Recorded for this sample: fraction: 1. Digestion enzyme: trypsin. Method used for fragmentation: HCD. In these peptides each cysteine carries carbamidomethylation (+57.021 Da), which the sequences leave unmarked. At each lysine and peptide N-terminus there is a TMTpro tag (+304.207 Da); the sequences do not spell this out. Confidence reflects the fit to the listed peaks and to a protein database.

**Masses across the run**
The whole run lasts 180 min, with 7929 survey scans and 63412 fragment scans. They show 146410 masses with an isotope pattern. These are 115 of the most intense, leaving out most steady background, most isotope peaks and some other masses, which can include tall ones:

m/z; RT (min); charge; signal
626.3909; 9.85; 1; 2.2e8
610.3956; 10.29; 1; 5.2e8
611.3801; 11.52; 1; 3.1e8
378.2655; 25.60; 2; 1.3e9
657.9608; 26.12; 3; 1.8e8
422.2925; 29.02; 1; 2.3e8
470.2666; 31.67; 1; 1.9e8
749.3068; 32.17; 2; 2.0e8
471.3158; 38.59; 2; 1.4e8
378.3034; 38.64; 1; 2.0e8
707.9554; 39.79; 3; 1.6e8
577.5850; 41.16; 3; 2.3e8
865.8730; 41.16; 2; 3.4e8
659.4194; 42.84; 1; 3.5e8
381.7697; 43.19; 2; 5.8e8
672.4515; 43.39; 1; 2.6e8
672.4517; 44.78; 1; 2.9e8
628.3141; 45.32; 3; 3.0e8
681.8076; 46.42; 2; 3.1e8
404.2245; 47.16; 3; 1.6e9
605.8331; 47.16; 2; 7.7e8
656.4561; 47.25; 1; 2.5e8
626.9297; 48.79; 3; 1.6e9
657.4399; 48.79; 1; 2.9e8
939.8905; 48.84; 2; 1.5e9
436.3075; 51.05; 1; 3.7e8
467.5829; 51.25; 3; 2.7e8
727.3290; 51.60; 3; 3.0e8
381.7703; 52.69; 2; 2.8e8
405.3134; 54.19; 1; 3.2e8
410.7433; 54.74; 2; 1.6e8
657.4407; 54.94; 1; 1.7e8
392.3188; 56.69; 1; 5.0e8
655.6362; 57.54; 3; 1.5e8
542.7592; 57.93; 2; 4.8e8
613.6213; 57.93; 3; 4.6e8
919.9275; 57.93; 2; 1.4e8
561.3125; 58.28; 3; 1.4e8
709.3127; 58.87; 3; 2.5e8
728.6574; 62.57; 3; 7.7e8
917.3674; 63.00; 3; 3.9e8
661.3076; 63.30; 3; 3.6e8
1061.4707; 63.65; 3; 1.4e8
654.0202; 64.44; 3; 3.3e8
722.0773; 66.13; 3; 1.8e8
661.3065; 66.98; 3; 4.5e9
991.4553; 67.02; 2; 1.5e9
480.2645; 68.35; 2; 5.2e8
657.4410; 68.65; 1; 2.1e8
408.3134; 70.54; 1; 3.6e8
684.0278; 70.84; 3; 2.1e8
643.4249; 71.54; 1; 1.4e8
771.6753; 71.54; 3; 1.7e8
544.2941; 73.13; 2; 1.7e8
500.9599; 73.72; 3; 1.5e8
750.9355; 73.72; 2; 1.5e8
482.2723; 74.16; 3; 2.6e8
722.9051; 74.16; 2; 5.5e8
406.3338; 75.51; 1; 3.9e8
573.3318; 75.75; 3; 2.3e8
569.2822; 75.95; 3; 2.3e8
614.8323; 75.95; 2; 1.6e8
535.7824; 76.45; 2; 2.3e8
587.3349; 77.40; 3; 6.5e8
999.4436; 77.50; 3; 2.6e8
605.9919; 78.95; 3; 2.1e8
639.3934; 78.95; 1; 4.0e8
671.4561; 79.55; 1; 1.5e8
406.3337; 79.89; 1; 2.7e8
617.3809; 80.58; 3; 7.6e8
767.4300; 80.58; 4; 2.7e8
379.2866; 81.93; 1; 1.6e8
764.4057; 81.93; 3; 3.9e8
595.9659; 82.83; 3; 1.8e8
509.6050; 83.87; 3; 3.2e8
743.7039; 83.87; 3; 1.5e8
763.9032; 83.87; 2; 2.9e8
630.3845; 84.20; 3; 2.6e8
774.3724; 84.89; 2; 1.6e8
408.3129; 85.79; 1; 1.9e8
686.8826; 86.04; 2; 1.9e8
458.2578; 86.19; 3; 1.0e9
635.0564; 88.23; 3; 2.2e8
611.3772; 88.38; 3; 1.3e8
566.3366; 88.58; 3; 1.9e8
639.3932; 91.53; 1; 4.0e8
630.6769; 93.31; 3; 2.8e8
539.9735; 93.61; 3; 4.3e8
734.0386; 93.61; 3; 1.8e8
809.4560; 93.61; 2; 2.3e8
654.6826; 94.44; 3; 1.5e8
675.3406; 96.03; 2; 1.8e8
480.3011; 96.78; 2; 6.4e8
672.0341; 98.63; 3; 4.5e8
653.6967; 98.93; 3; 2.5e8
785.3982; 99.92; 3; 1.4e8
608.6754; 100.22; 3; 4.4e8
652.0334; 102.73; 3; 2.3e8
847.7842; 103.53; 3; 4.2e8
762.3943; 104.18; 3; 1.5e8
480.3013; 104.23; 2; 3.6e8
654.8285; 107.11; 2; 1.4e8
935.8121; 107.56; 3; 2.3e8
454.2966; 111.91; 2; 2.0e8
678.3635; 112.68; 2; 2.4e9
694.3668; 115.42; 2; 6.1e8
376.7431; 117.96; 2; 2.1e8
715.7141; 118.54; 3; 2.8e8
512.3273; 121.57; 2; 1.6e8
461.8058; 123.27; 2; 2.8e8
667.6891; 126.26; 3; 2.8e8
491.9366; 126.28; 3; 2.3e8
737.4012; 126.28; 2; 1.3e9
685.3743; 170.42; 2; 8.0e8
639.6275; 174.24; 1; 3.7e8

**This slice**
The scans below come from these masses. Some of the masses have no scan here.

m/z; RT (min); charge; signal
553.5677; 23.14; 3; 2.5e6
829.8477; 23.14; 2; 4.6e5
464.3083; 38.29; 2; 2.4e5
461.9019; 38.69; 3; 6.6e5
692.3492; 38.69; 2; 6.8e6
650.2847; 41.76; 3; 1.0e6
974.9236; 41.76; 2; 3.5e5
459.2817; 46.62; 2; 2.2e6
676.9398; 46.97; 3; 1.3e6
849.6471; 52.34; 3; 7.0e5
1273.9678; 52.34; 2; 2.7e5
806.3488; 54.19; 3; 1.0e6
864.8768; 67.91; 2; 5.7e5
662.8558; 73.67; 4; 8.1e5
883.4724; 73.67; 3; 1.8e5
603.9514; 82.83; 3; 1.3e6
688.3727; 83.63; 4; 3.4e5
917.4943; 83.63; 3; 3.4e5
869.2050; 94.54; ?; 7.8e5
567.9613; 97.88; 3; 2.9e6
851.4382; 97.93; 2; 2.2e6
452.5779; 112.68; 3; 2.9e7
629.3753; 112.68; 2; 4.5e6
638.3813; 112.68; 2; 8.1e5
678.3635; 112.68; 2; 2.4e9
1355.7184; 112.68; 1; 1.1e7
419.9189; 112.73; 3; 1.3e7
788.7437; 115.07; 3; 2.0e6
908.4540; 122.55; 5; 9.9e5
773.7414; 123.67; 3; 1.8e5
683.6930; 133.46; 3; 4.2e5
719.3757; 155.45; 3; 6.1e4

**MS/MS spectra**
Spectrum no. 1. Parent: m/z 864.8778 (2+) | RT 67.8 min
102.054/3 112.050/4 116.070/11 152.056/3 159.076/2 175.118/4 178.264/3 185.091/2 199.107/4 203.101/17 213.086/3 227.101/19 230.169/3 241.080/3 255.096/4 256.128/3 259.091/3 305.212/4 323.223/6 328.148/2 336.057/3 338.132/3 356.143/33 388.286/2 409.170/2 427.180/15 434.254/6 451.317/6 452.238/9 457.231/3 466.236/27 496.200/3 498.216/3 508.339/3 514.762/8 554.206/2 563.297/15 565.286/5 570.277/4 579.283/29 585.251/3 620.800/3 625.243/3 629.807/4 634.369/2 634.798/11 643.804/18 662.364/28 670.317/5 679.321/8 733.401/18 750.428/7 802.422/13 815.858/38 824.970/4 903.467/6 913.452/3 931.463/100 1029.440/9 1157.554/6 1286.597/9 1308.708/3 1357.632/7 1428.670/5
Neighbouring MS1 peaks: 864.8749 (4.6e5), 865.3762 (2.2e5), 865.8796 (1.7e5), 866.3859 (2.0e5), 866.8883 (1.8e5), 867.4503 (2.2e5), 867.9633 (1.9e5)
Peak labels: y(1)+ at 116.070; y(2)+ at 203.101; b(1)+ at 434.254; b(2)+ at 563.297; b(3)+ at 662.364; b(4)+ at 733.401; b(6)+ at 1029.440; y(2)-H2O+ at 185.091; y(3)-H2O+ at 256.128; y(6)-H2O+ at 585.251; b(5)-H3PO4+ at 802.422; b(6)-H3PO4+ at 931.463; b(8)-H3PO4+ at 1157.554; b(9)-H3PO4+ at 1286.597; b(10)-H3PO4+ at 1357.632; b(11)-H3PO4+ at 1428.670; a(3)+ at 634.369; internal AS at 159.076; internal EP-CO at 199.107; internal EP at 227.101; internal EE-H2O at 241.080; internal EE at 259.091; internal EPE-H2O at 338.132; internal EPE at 356.143; internal PEEA at 427.180; internal PEEAA at 498.216; immonium E at 102.054; tag ion at 305.212
Candidate: EEVAS(ph)EPEEAASP
Reliability: 99%

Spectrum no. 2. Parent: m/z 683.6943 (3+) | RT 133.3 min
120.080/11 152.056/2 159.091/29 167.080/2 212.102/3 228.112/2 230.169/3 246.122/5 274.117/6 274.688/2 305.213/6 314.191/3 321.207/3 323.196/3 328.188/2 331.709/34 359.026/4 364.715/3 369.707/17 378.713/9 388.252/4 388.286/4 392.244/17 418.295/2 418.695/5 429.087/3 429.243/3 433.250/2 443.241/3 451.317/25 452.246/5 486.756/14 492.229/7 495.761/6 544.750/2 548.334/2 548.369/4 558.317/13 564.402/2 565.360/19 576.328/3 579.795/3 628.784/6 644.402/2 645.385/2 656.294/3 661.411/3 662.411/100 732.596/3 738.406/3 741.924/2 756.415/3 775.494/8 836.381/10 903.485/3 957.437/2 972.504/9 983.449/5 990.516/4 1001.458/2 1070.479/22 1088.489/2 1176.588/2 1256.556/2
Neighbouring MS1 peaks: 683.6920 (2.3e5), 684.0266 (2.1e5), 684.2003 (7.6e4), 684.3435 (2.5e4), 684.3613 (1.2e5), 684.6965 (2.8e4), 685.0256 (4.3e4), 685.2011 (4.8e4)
Peak labels: y(1)+ at 451.317; y(2)+ at 565.360; y(3)+ at 662.411; y(3)++ at 331.709; y(4)+ at 775.494; y(4)++ at 388.252; b(1)+ at 392.244; b(3)+ at 656.294; b(6)+ at 1001.458; b(7)+ at 1088.489; y(2)-NH3+ at 548.334; y(3)-H2O+ at 644.402; y(3)-NH3+ at 645.385; y(3)-NH3++ at 323.196; b(3)-H3PO4+ at 558.317; b(5)-H3PO4+ at 756.415; b(5)-H2O+ at 836.381; b(6)-H3PO4+ at 903.485; b(6)-H2O+ at 983.449; b(7)-H3PO4+ at 990.516; b(7)-H2O+ at 1070.479; b(8)-H3PO4+ at 1176.588; b(8)-H2O+ at 1256.556; internal PN at 212.102; internal SW-CO at 246.122; internal SW at 274.117; immonium F at 120.080; immonium W at 159.091; tag ion at 305.213
Candidate: SPS(ph)PTFSWLPNK
Reliability: 98%

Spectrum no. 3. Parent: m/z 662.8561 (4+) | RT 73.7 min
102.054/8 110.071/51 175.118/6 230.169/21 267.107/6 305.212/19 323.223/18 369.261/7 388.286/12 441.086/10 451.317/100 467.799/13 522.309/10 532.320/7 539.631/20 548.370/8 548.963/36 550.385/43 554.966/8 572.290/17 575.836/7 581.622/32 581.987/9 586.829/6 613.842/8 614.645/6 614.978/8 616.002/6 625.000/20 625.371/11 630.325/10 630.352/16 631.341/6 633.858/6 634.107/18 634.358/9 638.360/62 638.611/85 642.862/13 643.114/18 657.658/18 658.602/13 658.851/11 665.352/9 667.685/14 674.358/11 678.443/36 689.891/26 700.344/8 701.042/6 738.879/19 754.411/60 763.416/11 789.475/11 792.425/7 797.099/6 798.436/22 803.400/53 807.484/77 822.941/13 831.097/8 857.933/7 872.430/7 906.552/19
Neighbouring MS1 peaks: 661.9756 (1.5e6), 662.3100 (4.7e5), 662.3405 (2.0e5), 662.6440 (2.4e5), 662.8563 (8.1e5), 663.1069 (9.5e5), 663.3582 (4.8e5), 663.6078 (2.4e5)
Peak labels: y(1)+ at 451.317; y(2)+ at 550.385; y(3)+ at 678.443; y(4)+ at 807.484; y(5)+ at 906.552; y(6)++ at 522.309; y(7)++ at 586.829; b(1)++ at 369.261; b(6)++ at 674.358; b(7)++ at 738.879; b(8)++ at 803.400; b(9)+++ at 581.622; b(10)+++ at 614.645; b(11)+++ at 657.658; b(12)+++ at 700.344; y(4)-H2O+ at 789.475; b(3)-H3PO4++ at 467.799; b(4)-H3PO4++ at 532.320; b(5)-H3PO4++ at 575.836; b(6)-H3PO4++ at 625.371; b(6)-H2O++ at 665.352; b(7)-H3PO4++ at 689.891; b(8)-H3PO4++ at 754.411; b(9)-H3PO4++ at 822.941; precursor-H3PO4++++ at 638.360; precursor-NH3++++ at 658.602; internal EH at 267.107; immonium E at 102.054; immonium H at 110.071; tag ion at 305.212; b(10)+++ isotope at 614.978; precursor-H3PO4++++ isotope at 638.611; precursor-NH3++++ isotope at 658.851
Candidate: KQS(ph)ESVEEHVEQVK
Reliability: 98%

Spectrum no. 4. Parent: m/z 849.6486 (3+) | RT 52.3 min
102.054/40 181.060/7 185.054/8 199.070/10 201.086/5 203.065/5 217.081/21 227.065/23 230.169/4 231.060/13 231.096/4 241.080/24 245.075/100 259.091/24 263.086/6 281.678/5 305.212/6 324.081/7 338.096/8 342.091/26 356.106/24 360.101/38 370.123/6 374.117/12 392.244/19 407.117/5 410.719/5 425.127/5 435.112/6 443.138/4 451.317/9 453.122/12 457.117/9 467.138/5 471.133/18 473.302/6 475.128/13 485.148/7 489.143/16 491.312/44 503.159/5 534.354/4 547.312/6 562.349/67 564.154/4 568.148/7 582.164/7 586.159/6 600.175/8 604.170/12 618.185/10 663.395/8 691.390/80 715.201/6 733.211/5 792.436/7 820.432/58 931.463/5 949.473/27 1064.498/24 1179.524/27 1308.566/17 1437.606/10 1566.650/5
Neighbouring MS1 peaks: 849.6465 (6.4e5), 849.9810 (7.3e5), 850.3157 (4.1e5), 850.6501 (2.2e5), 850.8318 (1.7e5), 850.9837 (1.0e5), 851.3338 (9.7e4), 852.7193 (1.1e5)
Peak labels: y(2)+ at 263.086; b(1)+ at 392.244; b(2)+ at 491.312; b(3)+ at 562.349; b(4)+ at 691.390; b(5)+ at 820.432; b(6)+ at 949.473; b(7)+ at 1064.498; b(8)+ at 1179.524; b(9)+ at 1308.566; b(10)+ at 1437.606; b(11)+ at 1566.650; y(2)-H2O+ at 245.075; y(3)-H2O+ at 360.101; y(4)-H2O+ at 489.143; y(5)-H2O+ at 604.170; b(2)-H2O+ at 473.302; b(6)-H2O+ at 931.463; a(3)+ at 534.354; a(4)+ at 663.395; a(5)+ at 792.436; internal AE at 201.086; internal DD-CO at 203.065; internal DD at 231.060; internal EE-CO at 231.096; internal EE-H2O at 241.080; internal EE at 259.091; internal EED-H2O at 356.106; internal EED at 374.117; internal DEDD at 475.128; internal EEED at 503.159; immonium E at 102.054; tag ion at 305.212
Candidate: SVAEEEDDEEEDEDDEDED
Reliability: 99%

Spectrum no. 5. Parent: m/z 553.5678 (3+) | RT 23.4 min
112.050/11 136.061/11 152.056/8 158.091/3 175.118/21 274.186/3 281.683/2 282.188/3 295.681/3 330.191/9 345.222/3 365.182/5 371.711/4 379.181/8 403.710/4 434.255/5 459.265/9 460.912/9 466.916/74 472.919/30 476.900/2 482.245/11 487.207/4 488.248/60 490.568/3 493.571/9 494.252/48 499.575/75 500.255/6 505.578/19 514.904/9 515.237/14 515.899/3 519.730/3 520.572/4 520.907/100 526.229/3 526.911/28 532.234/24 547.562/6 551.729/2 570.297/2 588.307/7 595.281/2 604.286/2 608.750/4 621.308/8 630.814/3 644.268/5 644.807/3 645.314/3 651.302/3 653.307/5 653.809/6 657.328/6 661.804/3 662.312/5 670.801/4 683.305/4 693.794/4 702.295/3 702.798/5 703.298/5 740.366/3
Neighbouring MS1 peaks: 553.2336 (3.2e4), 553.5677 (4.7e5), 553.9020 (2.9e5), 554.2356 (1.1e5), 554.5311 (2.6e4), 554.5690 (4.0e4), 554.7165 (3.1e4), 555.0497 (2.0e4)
Peak labels: y(1)+ at 175.118; y(2)+ at 274.186; y(3)+ at 345.222; y(4)+ at 459.265; y(5)+ at 588.307; b(1)+ at 434.255; b(2)++ at 295.681; b(3)++ at 379.181; y(1)-NH3+ at 158.091; y(5)-H2O+ at 570.297; y(6)-H3PO4+ at 657.328; b(3)-H3PO4++ at 330.191; b(4)-H3PO4++ at 403.710; b(5)-H3PO4++ at 487.207; b(6)-H3PO4++ at 551.729; b(7)-H3PO4++ at 608.750; b(8)-H3PO4++ at 644.268; precursor-H3PO4+++ at 520.907; precursor-CH4SO+++ at 532.234; precursor-H2O+++ at 547.562
Candidate: ERS(ph)M(ox)S(ph)ENAVR
Reliability: 99%

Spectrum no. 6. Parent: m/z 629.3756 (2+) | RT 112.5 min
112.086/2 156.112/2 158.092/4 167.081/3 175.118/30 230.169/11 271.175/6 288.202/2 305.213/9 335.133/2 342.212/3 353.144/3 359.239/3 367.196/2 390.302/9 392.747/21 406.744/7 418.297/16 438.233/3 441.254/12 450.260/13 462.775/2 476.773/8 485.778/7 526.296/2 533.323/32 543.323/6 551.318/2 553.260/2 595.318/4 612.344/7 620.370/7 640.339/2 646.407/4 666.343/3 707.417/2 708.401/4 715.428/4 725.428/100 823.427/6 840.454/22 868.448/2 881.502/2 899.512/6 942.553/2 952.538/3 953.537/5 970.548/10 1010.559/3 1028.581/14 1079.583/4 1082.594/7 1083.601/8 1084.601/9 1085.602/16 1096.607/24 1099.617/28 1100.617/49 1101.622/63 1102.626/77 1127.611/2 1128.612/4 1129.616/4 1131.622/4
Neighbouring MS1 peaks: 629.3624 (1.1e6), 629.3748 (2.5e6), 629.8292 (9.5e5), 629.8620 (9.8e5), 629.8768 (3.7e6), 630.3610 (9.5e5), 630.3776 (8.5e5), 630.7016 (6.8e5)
Peak labels: y(1)+ at 175.118; y(2)+ at 288.202; y(3)+ at 359.239; y(5)+ at 543.323; y(6)+ at 612.344; y(7)+ at 725.428; y(8)+ at 840.454; b(1)+ at 418.297; b(2)+ at 533.323; b(3)+ at 646.407; b(4)+ at 715.428; b(6)+ at 899.512; b(7)+ at 970.548; y(1)-NH3+ at 158.092; y(2)-NH3+ at 271.175; y(3)-NH3+ at 342.212; y(5)-NH3+ at 526.296; y(6)-NH3+ at 595.318; y(7)-H2O+ at 707.417; y(7)-NH3+ at 708.401; y(8)-NH3+ at 823.427; b(6)-H2O+ at 881.502; b(7)-H2O+ at 952.538; a(1)+ at 390.302; a(7)+ at 942.553; precursor-H2O++ at 620.370; internal S(-h2o)P at 167.081; internal IS(-h2o)PS at 367.196; immonium R-NH3 at 112.086; tag ion at 305.213
Candidate: IDIS(-h2o)PSALR
Reliability: 90%

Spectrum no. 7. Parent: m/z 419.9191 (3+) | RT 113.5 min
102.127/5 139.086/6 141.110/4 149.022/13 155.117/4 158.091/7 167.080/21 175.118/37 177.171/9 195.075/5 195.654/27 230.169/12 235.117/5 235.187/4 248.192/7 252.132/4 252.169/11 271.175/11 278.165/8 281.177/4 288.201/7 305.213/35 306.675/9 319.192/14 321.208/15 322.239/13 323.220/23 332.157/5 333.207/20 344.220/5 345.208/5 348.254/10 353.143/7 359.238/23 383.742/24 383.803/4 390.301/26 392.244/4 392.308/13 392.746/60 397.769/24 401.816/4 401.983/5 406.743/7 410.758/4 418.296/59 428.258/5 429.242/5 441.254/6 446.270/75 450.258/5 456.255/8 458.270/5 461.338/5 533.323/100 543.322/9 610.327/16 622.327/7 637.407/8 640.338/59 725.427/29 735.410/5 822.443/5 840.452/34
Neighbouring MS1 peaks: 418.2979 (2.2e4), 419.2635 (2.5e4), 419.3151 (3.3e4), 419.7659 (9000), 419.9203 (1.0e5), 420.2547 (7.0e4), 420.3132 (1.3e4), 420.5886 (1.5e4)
The same neutral mass as scan 6, in a different charge state. Recurring here: that scan's b(1)+, b(2)+, y(1)+, y(2)+, y(3)+, y(5)+, y(7)+ and y(8)+.
Peak labels: y(1)+ at 175.118; y(2)+ at 288.201; y(3)+ at 359.238; y(4)+ at 446.270; y(5)+ at 543.322; y(6)++ at 306.675; y(7)+ at 725.427; y(8)+ at 840.452; b(1)+ at 418.296; b(2)+ at 533.323; y(1)-NH3+ at 158.091; y(2)-NH3+ at 271.175; y(4)-H2O+ at 428.258; y(4)-NH3+ at 429.242; y(8)-H2O+ at 822.443; a(1)+ at 390.301; internal S(-h2o)P-CO at 139.086; internal S(-h2o)P at 167.080; tag ion at 305.213
Candidate: IDIS(-h2o)PSALR
Reliability: 90%

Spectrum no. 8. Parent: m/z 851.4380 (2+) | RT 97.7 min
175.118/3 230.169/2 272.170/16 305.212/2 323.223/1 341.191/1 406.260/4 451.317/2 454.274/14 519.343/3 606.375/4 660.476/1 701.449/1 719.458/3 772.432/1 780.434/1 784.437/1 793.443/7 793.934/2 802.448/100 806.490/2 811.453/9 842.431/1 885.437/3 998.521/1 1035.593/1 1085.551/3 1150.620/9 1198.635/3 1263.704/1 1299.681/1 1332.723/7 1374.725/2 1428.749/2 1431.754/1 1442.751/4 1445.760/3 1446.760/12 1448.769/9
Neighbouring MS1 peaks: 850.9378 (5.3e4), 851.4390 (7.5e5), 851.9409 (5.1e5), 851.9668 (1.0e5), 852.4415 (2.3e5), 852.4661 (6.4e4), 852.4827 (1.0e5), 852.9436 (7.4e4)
Peak labels: y(1)+ at 175.118; y(2)+ at 272.170; b(1)+ at 406.260; b(2)+ at 519.343; b(3)+ at 606.375; b(4)+ at 719.458; b(5)+ at 806.490; b(7)+ at 1035.593; b(8)+ at 1150.620; b(9)+ at 1263.704; y(3)-H3PO4+ at 341.191; y(4)-H3PO4+ at 454.274; y(8)-H3PO4+ at 885.437; y(9)-H3PO4+ at 998.521; y(10)-H3PO4+ at 1085.551; y(11)-H3PO4+ at 1198.635; b(4)-H2O+ at 701.449; b(10)-H3PO4+ at 1332.723; precursor-H3PO4++ at 802.448; precursor-H2O++ at 842.431; tag ion at 305.212
Candidate: TLSISTQDLS(ph)PR
Reliability: 98%

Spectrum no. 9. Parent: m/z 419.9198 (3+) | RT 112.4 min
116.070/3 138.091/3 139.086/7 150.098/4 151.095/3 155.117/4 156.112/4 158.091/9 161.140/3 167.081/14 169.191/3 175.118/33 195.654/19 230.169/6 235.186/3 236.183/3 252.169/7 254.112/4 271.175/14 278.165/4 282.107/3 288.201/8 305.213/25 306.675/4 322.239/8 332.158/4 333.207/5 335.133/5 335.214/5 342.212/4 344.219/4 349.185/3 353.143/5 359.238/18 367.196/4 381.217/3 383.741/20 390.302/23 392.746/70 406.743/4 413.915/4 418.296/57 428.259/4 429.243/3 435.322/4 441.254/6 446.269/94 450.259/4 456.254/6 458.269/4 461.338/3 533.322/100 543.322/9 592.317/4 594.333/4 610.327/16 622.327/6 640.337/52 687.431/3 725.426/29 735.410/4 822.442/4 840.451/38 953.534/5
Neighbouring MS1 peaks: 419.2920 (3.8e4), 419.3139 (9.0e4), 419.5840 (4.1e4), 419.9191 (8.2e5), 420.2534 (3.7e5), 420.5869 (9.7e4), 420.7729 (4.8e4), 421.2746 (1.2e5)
Same neutral mass as scan 6, at another charge and at about the same time. The peaks in common include scan 6's b(1)+, b(2)+, y(1)+, y(2)+, y(3)+, y(5)+, y(7)+ and y(8)+.
Peak labels: y(1)+ at 175.118; y(2)+ at 288.201; y(3)+ at 359.238; y(4)+ at 446.269; y(5)+ at 543.322; y(6)++ at 306.675; y(7)+ at 725.426; y(8)+ at 840.451; b(1)+ at 418.296; b(2)+ at 533.322; y(1)-NH3+ at 158.091; y(2)-NH3+ at 271.175; y(3)-NH3+ at 342.212; y(4)-H2O+ at 428.259; y(4)-NH3+ at 429.243; y(6)-H2O+ at 594.333; y(8)-H2O+ at 822.442; a(1)+ at 390.302; precursor-H2O+++ at 413.915; internal S(-h2o)P-CO at 139.086; internal S(-h2o)P at 167.081; internal S(-h2o)PS at 254.112; internal IS(-h2o)PS at 367.196; tag ion at 305.213
Candidate: IDIS(-h2o)PSALR
Reliability: 90%

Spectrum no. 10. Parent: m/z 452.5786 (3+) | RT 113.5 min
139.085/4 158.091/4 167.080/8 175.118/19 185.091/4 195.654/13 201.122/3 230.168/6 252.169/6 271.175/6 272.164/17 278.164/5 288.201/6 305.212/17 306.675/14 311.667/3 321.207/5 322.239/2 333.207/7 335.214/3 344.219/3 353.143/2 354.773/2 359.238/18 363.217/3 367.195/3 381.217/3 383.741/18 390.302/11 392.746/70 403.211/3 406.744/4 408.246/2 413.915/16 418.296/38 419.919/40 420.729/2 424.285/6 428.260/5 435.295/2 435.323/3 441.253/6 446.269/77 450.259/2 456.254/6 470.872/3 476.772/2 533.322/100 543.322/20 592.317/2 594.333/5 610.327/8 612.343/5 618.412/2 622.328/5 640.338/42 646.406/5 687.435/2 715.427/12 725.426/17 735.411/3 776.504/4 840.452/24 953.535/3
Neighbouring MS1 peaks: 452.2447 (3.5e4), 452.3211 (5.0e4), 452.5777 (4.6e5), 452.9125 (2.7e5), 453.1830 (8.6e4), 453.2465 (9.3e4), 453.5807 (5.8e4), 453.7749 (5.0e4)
Compared with scan 9, this peptide measures about 97.98 Da heavier. Recurring here: that scan's b(1)+, b(2)+, y(1)+, y(2)+, y(3)+, y(4)+ and y(5)+.
Peak labels: y(1)+ at 175.118; y(2)+ at 288.201; y(3)+ at 359.238; y(4)+ at 446.269; y(5)+ at 543.322; y(5)++ at 272.164; b(1)+ at 418.296; b(2)+ at 533.322; b(3)+ at 646.406; y(1)-NH3+ at 158.091; y(2)-NH3+ at 271.175; y(4)-H2O+ at 428.260; y(6)-H3PO4+ at 612.343; y(6)-H3PO4++ at 306.675; y(7)-H3PO4+ at 725.426; y(7)-H3PO4++ at 363.217; y(8)-H3PO4+ at 840.452; y(8)-H3PO4++ at 420.729; b(4)-H3PO4+ at 715.427; a(1)+ at 390.302; a(3)+ at 618.412; precursor-H3PO4+++ at 419.919; internal PS-H2O at 167.080; internal PS at 185.091; tag ion at 305.212
Candidate: IDIS(ph)PSALR
Reliability: 99%

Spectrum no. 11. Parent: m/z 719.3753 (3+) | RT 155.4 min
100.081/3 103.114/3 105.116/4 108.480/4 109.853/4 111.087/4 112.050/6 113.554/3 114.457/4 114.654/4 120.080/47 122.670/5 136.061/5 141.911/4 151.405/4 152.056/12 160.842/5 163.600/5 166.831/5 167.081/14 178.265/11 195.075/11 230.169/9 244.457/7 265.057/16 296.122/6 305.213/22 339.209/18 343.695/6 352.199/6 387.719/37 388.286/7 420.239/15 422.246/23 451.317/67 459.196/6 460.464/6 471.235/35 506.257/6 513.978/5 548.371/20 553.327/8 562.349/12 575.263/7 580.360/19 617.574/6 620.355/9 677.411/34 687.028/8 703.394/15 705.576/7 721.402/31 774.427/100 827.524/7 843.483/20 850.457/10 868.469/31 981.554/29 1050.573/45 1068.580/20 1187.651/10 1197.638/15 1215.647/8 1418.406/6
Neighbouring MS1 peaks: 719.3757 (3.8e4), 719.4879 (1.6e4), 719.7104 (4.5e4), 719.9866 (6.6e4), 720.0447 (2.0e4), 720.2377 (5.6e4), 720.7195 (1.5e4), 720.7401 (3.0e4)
Peak labels: y(1)+ at 451.317; y(2)+ at 580.360; y(3)+ at 677.411; y(3)++ at 339.209; y(5)++ at 471.235; b(1)+ at 420.239; b(3)+ at 620.355; b(4)+ at 721.402; b(5)+ at 868.469; b(6)+ at 981.554; b(7)+ at 1068.580; b(8)+ at 1215.647; y(2)-H2O+ at 562.349; y(5)-H3PO4+ at 843.483; y(5)-H3PO4++ at 422.246; b(4)-H2O+ at 703.394; b(5)-H2O+ at 850.457; b(7)-H2O+ at 1050.573; b(8)-H2O+ at 1197.638; a(8)+ at 1187.651; internal PS(ph) at 265.057; immonium F at 120.080; tag ion at 305.213
Candidate: DLSTFLSFPS(ph)PEK
Reliability: 99%

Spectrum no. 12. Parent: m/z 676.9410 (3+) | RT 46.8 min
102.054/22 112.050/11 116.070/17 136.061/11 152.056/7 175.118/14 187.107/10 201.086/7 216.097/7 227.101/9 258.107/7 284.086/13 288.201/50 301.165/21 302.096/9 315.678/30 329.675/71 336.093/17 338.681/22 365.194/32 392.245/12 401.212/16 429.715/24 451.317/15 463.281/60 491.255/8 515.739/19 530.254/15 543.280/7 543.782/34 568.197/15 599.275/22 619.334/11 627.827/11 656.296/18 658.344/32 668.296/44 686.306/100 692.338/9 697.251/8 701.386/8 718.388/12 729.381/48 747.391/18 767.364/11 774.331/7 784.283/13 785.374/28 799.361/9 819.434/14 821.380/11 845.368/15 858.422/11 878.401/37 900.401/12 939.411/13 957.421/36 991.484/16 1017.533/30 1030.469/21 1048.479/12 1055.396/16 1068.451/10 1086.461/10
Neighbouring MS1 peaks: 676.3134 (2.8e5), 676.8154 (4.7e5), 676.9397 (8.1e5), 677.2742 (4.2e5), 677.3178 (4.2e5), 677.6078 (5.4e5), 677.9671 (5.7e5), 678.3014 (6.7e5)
Peak labels: y(1)+ at 116.070; y(3)+ at 401.212; y(4)+ at 530.254; y(5)+ at 697.251; y(6)+ at 784.283; y(9)+ at 1055.396; b(1)+ at 392.245; b(2)+ at 463.281; b(5)+ at 774.331; b(6)+ at 845.368; y(2)-H2O+ at 227.101; y(5)-H3PO4+ at 599.275; y(6)-H3PO4+ at 686.306; y(7)-H3PO4+ at 785.374; y(8)-H3PO4+ at 900.401; y(9)-H3PO4+ at 957.421; y(10)-H3PO4+ at 1086.461; b(4)-H3PO4+ at 619.334; b(6)-H3PO4+ at 747.391; b(9)-H3PO4+ at 1048.479; internal SGA at 216.097; internal GAE at 258.107; internal EGD-H2O at 284.086; internal EGD at 302.096; immonium E at 102.054
Candidate: SAS(ph)SGAEGDVSS(ph)EREP
Reliability: 50%
Other contenders: SASS(ph)GAEGDVSS(ph)EREP 45%

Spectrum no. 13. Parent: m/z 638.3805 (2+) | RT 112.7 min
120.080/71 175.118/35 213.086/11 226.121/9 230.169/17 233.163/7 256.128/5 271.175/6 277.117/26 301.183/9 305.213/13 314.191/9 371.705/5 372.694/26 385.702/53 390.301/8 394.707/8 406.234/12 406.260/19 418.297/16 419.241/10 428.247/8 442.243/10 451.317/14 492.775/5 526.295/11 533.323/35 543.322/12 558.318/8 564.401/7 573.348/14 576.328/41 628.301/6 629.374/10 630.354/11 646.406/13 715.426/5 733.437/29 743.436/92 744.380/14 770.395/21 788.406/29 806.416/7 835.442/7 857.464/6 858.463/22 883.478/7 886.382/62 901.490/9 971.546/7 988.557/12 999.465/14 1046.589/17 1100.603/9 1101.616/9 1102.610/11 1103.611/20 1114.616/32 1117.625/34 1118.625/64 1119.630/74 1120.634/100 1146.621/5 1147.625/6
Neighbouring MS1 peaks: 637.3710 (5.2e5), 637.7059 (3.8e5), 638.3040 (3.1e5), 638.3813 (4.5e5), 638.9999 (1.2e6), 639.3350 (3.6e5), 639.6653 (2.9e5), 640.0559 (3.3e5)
Against scan 9, this peptide measures about 18.01 Da heavier. The peaks in common include scan 9's b(1)+, b(2)+, y(1)+ and y(5)+. Shifted by that mass: that scan's y(7)+ to 743.436, y(8)+ to 858.463.
Peak labels: y(1)+ at 175.118; y(5)+ at 543.322; y(6)+ at 630.354; y(7)+ at 743.436; y(8)+ at 858.463; b(1)+ at 418.297; b(2)+ at 533.323; b(3)+ at 646.406; b(4)+ at 733.437; b(7)+ at 988.557; y(2)-NH3+ at 271.175; y(5)-NH3+ at 526.295; b(4)-H2O+ at 715.426; a(1)+ at 390.301; precursor-H2O++ at 629.374; internal PSA at 256.128; tag ion at 305.213
Candidate: IDISPSALR
Reliability: 99%

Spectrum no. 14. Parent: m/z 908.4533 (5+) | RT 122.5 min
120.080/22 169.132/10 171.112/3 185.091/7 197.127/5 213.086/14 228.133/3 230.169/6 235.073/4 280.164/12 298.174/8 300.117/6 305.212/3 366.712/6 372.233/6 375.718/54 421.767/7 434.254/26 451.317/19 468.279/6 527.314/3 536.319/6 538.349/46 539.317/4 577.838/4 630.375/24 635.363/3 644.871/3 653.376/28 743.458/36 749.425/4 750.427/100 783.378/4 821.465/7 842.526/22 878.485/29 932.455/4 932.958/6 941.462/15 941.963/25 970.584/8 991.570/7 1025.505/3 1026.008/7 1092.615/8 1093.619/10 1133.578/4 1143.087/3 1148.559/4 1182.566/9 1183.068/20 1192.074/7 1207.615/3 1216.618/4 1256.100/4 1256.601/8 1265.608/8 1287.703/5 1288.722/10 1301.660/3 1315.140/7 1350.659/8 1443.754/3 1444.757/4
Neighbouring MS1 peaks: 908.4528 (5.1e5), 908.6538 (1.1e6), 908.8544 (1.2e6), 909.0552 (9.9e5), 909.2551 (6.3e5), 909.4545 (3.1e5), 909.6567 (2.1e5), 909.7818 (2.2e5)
Peak labels: y(1)+ at 451.317; y(2)+ at 538.349; y(3)+ at 653.376; y(4)+ at 750.427; y(4)++ at 375.718; y(5)+ at 821.465; y(6)+ at 878.485; y(7)+ at 991.570; y(8)+ at 1092.615; y(10)++ at 644.871; b(1)+ at 434.254; b(3)+ at 630.375; b(4)+ at 743.458; b(5)+ at 842.526; b(6)+ at 970.584; b(9)+ at 1287.703; b(14)++ at 941.462; b(16)++ at 1025.505; y(3)-H2O+ at 635.363; y(4)-H2O++ at 366.712; b(11)-H3PO4+ at 1443.754; b(14)-H2O++ at 932.455; b(20)-H2O++ at 1182.566; b(20)-NH3++ at 1183.068; b(21)-H2O++ at 1256.100; b(21)-NH3++ at 1256.601; internal PV-CO at 169.132; internal VA at 171.112; internal PS at 185.091; internal PV at 197.127; internal PD at 213.086; internal VQ at 228.133; internal SM(ox) at 235.073; internal PVT-H2O at 280.164; internal PVT at 298.174; internal PDS at 300.117; internal PVTLG at 468.279; internal PVTLGA at 539.317; immonium F at 120.080; tag ion at 305.212; b(14)-H2O++ isotope at 932.958; b(14)++ isotope at 941.963; b(16)++ isotope at 1026.008; y(8)+ isotope at 1093.619; b(11)-H3PO4+ isotope at 1444.757
Candidate: EPVLVQTTDSS(ph)PSRPASSASFVASTESM(ox)PVTLGAPDSK
Reliability: 55%
Other contenders: EPVLVQTTDS(ph)SPSRPASSASFVASTESM(ox)PVTLGAPDSK 10%; EPVLVQTTDSSPS(ph)RPASSASFVASTESM(ox)PVTLGAPDSK 10%; anything else 25%

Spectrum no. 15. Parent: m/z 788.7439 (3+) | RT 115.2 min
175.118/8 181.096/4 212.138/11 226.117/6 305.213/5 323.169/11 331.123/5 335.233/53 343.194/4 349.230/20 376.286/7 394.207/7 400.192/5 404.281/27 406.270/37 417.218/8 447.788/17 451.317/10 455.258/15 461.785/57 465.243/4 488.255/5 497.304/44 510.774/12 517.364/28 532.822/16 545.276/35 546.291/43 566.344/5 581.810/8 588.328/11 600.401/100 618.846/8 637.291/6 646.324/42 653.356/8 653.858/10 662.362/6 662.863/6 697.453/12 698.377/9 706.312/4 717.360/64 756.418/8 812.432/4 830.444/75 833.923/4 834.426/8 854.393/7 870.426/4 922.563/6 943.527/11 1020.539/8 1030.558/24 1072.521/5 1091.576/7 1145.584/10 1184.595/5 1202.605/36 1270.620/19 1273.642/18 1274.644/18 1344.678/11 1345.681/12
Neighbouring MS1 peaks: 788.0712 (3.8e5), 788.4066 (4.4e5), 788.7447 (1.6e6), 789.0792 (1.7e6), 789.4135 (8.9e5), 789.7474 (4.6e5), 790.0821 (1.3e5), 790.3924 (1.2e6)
Peak labels: y(1)+ at 175.118; y(3)+ at 417.218; y(4)+ at 488.255; y(5)+ at 545.276; y(6)+ at 646.324; y(7)+ at 717.360; y(8)+ at 830.444; y(9)+ at 943.527; y(10)+ at 1030.558; y(11)+ at 1145.584; y(12)+ at 1202.605; y(13)+ at 1273.642; y(14)+ at 1344.678; y(17)++ at 833.923; b(1)+ at 404.281; b(2)+ at 517.364; b(3)+ at 698.377; b(6)+ at 1020.539; b(7)+ at 1091.576; y(3)-NH3+ at 400.192; y(8)-H2O+ at 812.432; y(12)-H2O+ at 1184.595; b(3)-H3PO4+ at 600.401; b(4)-H3PO4+ at 697.453; b(6)-H3PO4+ at 922.563; a(1)+ at 376.286; internal PQ at 226.117; internal PPQ at 323.169; internal AGDS at 331.123; internal LATG at 343.194; internal PPQA at 394.207; internal PPQAA at 465.243; tag ion at 305.213; y(17)++ isotope at 834.426; y(13)+ isotope at 1274.644; y(14)+ isotope at 1345.681
Candidate: VLT(ph)PPQAAGDSILATGANQR
Reliability: 99%

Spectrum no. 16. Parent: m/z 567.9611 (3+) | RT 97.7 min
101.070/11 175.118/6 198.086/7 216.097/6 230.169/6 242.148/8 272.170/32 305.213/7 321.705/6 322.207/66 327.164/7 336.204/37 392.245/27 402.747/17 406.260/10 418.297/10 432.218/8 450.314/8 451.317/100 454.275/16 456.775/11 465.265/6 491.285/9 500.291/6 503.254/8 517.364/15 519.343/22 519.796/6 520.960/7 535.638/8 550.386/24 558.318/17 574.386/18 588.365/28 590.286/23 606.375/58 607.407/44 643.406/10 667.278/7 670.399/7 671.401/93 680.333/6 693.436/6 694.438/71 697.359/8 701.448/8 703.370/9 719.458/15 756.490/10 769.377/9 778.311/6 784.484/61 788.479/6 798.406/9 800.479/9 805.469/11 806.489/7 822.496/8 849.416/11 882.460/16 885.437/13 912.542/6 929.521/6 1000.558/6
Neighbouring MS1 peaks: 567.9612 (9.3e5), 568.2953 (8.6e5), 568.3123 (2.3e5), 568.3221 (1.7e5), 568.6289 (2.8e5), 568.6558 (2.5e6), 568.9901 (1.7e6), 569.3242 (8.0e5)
The same neutral mass as scan 8, in a different charge state and at about the same time. The peaks in common include scan 8's b(1)+, b(2)+, b(3)+, b(4)+, b(5)+, y(1)+ and y(2)+.
Peak labels: y(1)+ at 175.118; y(2)+ at 272.170; y(5)+ at 667.278; b(1)+ at 406.260; b(2)+ at 519.343; b(3)+ at 606.375; b(4)+ at 719.458; b(5)+ at 806.489; y(4)-H3PO4+ at 454.275; y(6)-H3PO4+ at 697.359; y(6)-NH3+ at 778.311; y(7)-H3PO4+ at 798.406; y(8)-H3PO4+ at 885.437; b(3)-H2O+ at 588.365; b(4)-H2O+ at 701.448; b(5)-H2O+ at 788.479; immonium Q at 101.070; tag ion at 305.213
Candidate: TLSISTQDLS(ph)PR
Reliability: 90%

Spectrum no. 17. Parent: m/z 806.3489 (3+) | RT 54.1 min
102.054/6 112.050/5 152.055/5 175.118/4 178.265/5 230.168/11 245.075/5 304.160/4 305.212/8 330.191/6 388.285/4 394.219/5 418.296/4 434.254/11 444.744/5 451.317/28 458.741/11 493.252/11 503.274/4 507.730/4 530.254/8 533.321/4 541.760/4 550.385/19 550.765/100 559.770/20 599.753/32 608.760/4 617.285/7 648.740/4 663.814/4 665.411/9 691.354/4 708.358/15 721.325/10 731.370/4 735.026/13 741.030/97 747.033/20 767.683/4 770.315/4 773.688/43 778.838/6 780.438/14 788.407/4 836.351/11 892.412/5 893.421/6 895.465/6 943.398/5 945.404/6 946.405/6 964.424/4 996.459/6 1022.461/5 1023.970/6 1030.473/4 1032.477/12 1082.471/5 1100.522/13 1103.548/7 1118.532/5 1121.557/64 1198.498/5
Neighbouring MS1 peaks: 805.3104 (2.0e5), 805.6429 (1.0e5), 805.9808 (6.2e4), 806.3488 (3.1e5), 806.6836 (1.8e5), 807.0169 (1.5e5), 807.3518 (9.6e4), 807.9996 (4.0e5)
Peak labels: y(1)+ at 451.317; y(2)+ at 550.385; y(3)+ at 665.411; y(4)+ at 780.438; y(5)+ at 895.465; y(7)+ at 1121.557; b(1)+ at 434.254; b(5)++ at 507.730; b(7)++ at 648.740; y(7)-H2O+ at 1103.548; y(13)-H3PO4++ at 943.398; b(2)-H3PO4+ at 503.274; b(3)-H3PO4++ at 330.191; b(4)-H3PO4++ at 394.219; b(5)-H3PO4++ at 458.741; b(7)-H3PO4+ at 1198.498; b(7)-H3PO4++ at 599.753; b(10)-H3PO4++ at 770.315; precursor-H3PO4+++ at 773.688; immonium E at 102.054; tag ion at 305.212
Candidate: ES(ph)RQES(ph)DPEDDDVK
Reliability: 99%

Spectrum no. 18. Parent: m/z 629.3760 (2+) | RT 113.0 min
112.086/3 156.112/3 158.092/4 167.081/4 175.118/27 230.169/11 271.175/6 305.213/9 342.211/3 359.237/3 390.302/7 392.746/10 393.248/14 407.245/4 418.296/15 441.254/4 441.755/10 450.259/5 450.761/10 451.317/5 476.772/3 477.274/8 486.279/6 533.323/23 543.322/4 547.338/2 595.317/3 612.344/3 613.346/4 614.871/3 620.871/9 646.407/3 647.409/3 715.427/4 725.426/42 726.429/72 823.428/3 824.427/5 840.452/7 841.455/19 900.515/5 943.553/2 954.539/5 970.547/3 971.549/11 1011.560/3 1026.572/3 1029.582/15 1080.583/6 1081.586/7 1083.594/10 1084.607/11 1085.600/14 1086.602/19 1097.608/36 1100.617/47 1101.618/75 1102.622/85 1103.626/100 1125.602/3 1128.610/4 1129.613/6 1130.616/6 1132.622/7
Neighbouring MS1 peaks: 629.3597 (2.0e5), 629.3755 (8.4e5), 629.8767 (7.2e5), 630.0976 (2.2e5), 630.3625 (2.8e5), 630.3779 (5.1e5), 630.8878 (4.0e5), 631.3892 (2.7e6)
Same neutral mass as scan 9, at another charge. Recurring here: that scan's b(1)+, b(2)+, y(1)+, y(3)+, y(5)+, y(7)+ and y(8)+.
Peak labels: y(1)+ at 175.118; y(3)+ at 359.237; y(5)+ at 543.322; y(6)+ at 612.344; y(7)+ at 725.426; y(8)+ at 840.452; b(1)+ at 418.296; b(2)+ at 533.323; b(3)+ at 646.407; b(4)+ at 715.427; b(7)+ at 970.547; y(1)-NH3+ at 158.092; y(2)-NH3+ at 271.175; y(3)-NH3+ at 342.211; y(6)-NH3+ at 595.317; y(8)-NH3+ at 823.428; a(1)+ at 390.302; immonium R-NH3 at 112.086; tag ion at 305.213
Candidate: IDIS(-h2o)PSALR
Reliability: 90%

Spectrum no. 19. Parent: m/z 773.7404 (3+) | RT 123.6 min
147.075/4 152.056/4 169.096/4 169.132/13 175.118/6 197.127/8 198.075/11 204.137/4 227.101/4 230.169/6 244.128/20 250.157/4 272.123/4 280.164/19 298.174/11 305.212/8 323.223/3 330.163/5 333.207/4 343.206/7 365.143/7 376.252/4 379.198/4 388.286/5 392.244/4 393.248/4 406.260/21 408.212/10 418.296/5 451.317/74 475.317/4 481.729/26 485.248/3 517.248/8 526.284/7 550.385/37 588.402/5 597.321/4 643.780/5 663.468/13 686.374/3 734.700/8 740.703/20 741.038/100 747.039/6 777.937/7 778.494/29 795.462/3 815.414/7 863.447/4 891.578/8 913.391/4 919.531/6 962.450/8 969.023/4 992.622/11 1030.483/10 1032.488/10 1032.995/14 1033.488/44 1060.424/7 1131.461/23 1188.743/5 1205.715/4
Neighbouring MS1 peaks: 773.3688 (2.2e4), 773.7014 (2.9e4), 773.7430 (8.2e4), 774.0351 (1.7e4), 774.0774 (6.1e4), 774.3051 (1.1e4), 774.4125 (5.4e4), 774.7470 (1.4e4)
Peak labels: y(1)+ at 451.317; y(2)+ at 550.385; y(3)+ at 663.468; y(4)+ at 778.494; y(5)+ at 891.578; y(6)+ at 992.622; y(8)+ at 1188.743; b(1)+ at 406.260; b(5)+ at 913.391; b(6)+ at 1060.424; b(7)+ at 1131.461; b(4)-H3PO4+ at 686.374; b(5)-H3PO4+ at 815.414; b(6)-H3PO4+ at 962.450; b(7)-H3PO4+ at 1033.488; a(2)+ at 475.317; internal AP at 169.096; internal PV-CO at 169.132; internal PV at 197.127; internal PVT-H2O at 280.164; internal PVT at 298.174; internal TID at 330.163; internal PVTID at 526.284; tag ion at 305.212
Candidate: TPS(ph)NEM(ox)APVTIDLVK
Reliability: 95%

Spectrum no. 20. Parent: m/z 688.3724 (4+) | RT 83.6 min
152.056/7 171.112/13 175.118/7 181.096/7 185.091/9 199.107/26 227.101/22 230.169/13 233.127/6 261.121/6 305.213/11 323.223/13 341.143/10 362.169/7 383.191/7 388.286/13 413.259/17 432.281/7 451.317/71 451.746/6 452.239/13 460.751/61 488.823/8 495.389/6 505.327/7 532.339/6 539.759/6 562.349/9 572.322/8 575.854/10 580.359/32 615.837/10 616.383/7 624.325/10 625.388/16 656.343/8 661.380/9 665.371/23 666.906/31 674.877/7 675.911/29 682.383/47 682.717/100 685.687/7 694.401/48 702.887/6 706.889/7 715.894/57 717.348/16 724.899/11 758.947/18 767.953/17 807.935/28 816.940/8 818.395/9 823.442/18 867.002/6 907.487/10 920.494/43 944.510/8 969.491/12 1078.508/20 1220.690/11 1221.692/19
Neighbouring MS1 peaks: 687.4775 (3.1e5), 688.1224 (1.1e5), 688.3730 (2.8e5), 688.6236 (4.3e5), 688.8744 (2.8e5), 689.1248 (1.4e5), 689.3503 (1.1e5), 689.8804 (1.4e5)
Peak labels: y(1)+ at 451.317; y(2)+ at 580.359; y(3)+ at 694.401; y(4)+ at 823.442; y(5)+ at 920.494; y(5)++ at 460.751; b(8)++ at 724.899; b(10)++ at 816.940; y(2)-H2O+ at 562.349; y(5)-H2O++ at 451.746; y(5)-NH3++ at 452.239; b(3)-NH3+ at 944.510; b(3)-H3PO4++ at 432.281; b(4)-H3PO4++ at 488.823; b(5)-H3PO4++ at 532.339; b(5)-H2O++ at 572.322; b(6)-H3PO4++ at 575.854; b(6)-H2O++ at 615.837; b(7)-H3PO4++ at 625.388; b(7)-H2O++ at 665.371; b(8)-H3PO4++ at 675.911; b(8)-H2O++ at 715.894; b(10)-H3PO4++ at 767.953; b(10)-H2O++ at 807.935; b(12)-H3PO4++ at 867.002; internal TP-CO at 171.112; internal TP-H2O at 181.096; internal PS at 185.091; internal TP at 199.107; internal PE at 227.101; internal PEN at 341.143; internal TPSP at 383.191; tag ion at 305.213
Candidate: KGS(ph)LSSVTPSPTPENEK
Reliability: 95%

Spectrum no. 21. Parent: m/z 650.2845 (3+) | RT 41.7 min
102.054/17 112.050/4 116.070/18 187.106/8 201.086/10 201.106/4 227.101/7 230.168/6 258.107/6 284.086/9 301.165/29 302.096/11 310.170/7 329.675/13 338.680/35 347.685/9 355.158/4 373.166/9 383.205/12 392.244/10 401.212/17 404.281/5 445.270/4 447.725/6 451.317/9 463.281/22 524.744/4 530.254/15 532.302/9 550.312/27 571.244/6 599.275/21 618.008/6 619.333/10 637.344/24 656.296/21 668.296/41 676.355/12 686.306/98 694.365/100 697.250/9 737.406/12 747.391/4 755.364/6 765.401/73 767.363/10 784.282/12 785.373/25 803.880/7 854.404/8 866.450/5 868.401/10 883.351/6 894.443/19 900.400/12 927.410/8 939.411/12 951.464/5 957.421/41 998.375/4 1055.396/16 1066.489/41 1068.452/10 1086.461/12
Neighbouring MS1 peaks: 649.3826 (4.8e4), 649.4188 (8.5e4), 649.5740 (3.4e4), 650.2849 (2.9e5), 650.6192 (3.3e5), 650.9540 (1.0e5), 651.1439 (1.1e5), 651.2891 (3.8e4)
Peak labels: y(1)+ at 116.070; y(3)+ at 401.212; y(4)+ at 530.254; y(5)+ at 697.250; y(6)+ at 784.282; y(7)+ at 883.351; y(8)+ at 998.375; y(9)+ at 1055.396; b(1)+ at 392.244; b(2)+ at 463.281; b(3)+ at 550.312; b(4)+ at 637.344; b(5)+ at 694.365; b(6)+ at 765.401; b(7)+ at 894.443; b(8)+ at 951.464; b(9)+ at 1066.489; y(2)-H2O+ at 227.101; y(3)-H2O+ at 383.205; y(5)-H3PO4+ at 599.275; y(6)-H3PO4+ at 686.306; y(7)-H3PO4+ at 785.373; y(8)-H3PO4+ at 900.400; y(9)-H3PO4+ at 957.421; y(10)-H3PO4+ at 1086.461; b(2)-H2O+ at 445.270; b(3)-H2O+ at 532.302; b(4)-H2O+ at 619.333; b(5)-H2O+ at 676.355; b(6)-H2O+ at 747.391; b(14)-H3PO4++ at 803.880; b(15)-H3PO4++ at 868.401; a(6)+ at 737.406; a(7)+ at 866.450; internal VS at 187.106; internal AE at 201.086; internal GAE at 258.107; internal EGD-H2O at 284.086; internal EGD at 302.096; immonium E at 102.054
Candidate: SASSGAEGDVSS(ph)EREP
Reliability: 98%

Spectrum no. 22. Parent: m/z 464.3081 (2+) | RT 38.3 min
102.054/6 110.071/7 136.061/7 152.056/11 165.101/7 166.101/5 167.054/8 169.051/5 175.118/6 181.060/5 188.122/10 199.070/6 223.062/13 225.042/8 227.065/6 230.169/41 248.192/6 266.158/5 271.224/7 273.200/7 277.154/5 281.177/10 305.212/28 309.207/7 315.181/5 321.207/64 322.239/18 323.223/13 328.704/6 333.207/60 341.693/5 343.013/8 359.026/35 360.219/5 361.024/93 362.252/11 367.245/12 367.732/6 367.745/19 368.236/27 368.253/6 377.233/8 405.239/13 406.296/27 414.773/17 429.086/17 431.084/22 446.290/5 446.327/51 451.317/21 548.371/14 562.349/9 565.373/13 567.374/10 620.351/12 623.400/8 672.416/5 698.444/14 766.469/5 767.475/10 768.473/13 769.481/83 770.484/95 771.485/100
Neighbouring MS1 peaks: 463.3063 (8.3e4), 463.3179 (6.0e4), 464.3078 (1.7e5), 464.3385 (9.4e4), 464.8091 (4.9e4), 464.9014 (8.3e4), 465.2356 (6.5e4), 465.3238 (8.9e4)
Peak labels: none
Candidate: unidentified

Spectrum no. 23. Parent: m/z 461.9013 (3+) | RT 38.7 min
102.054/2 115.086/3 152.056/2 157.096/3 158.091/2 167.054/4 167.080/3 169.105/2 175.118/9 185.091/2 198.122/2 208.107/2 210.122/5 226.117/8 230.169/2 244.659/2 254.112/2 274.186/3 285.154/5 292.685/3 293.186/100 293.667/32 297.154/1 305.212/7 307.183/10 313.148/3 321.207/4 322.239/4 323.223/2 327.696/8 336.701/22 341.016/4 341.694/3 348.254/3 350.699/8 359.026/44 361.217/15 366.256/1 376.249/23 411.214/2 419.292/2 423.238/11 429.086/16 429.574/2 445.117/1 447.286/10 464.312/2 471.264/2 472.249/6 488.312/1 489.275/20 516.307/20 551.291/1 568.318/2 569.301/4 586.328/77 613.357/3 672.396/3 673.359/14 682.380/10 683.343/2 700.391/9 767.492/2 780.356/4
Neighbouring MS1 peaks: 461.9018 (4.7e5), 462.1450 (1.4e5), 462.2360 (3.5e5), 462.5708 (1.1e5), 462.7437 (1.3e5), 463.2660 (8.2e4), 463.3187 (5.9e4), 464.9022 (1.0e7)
Peak labels: y(1)+ at 175.118; y(2)+ at 274.186; y(3)+ at 361.217; y(4)+ at 489.275; y(5)+ at 586.328; y(5)++ at 293.667; y(6)+ at 673.359; b(1)+ at 376.249; b(2)+ at 447.286; y(1)-NH3+ at 158.091; y(4)-H2O+ at 471.264; y(4)-NH3+ at 472.249; y(5)-H2O+ at 568.318; y(5)-NH3+ at 569.301; y(5)-NH3++ at 285.154; b(3)-H3PO4+ at 516.307; b(4)-H3PO4+ at 613.357; b(5)-H3PO4+ at 700.391; b(5)-H2O+ at 780.356; a(1)+ at 348.254; a(2)+ at 419.292; internal PS-CO at 157.096; internal PS-H2O at 167.080; internal PS at 185.091; internal PQ-CO at 198.122; internal PQ at 226.117; internal SPQ at 313.148; tag ion at 305.212
Candidate: AAS(ph)PSPQSVR
Reliability: 99%

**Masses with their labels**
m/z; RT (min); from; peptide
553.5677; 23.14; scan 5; ERS(ph)M(ox)S(ph)ENAVR
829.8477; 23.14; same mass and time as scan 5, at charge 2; ERS(ph)M(ox)S(ph)ENAVR
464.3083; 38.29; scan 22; unknown
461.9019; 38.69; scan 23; AAS(ph)PSPQSVR
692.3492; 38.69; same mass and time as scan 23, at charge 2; AAS(ph)PSPQSVR
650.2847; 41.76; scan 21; SASSGAEGDVSS(ph)EREP
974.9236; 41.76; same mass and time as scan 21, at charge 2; SASSGAEGDVSS(ph)EREP
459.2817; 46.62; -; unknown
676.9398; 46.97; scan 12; SAS(ph)SGAEGDVSS(ph)EREP (site uncertain)
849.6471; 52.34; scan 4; SVAEEEDDEEEDEDDEDED
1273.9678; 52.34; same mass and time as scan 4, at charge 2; SVAEEEDDEEEDEDDEDED
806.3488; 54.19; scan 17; ES(ph)RQES(ph)DPEDDDVK
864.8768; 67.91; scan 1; EEVAS(ph)EPEEAASP
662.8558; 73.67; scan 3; KQS(ph)ESVEEHVEQVK
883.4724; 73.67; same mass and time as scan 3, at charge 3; KQS(ph)ESVEEHVEQVK
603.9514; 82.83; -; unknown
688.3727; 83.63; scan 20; KGS(ph)LSSVTPSPTPENEK
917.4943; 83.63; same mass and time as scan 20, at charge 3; KGS(ph)LSSVTPSPTPENEK
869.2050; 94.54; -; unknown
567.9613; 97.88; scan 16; TLSISTQDLS(ph)PR
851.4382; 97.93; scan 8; TLSISTQDLS(ph)PR
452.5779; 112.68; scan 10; IDIS(ph)PSALR
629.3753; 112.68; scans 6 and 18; IDIS(-h2o)PSALR
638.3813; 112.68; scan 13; IDISPSALR
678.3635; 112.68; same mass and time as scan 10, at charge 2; IDIS(ph)PSALR
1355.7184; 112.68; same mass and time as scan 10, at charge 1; IDIS(ph)PSALR
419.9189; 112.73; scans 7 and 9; IDIS(-h2o)PSALR
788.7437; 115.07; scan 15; VLT(ph)PPQAAGDSILATGANQR
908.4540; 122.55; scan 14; EPVLVQTTDSS(ph)PSRPASSASFVASTESM(ox)PVTLGAPDSK (uncertain)
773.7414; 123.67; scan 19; TPS(ph)NEM(ox)APVTIDLVK
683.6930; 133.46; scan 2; SPS(ph)PTFSWLPNK
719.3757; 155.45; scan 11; DLSTFLSFPS(ph)PEK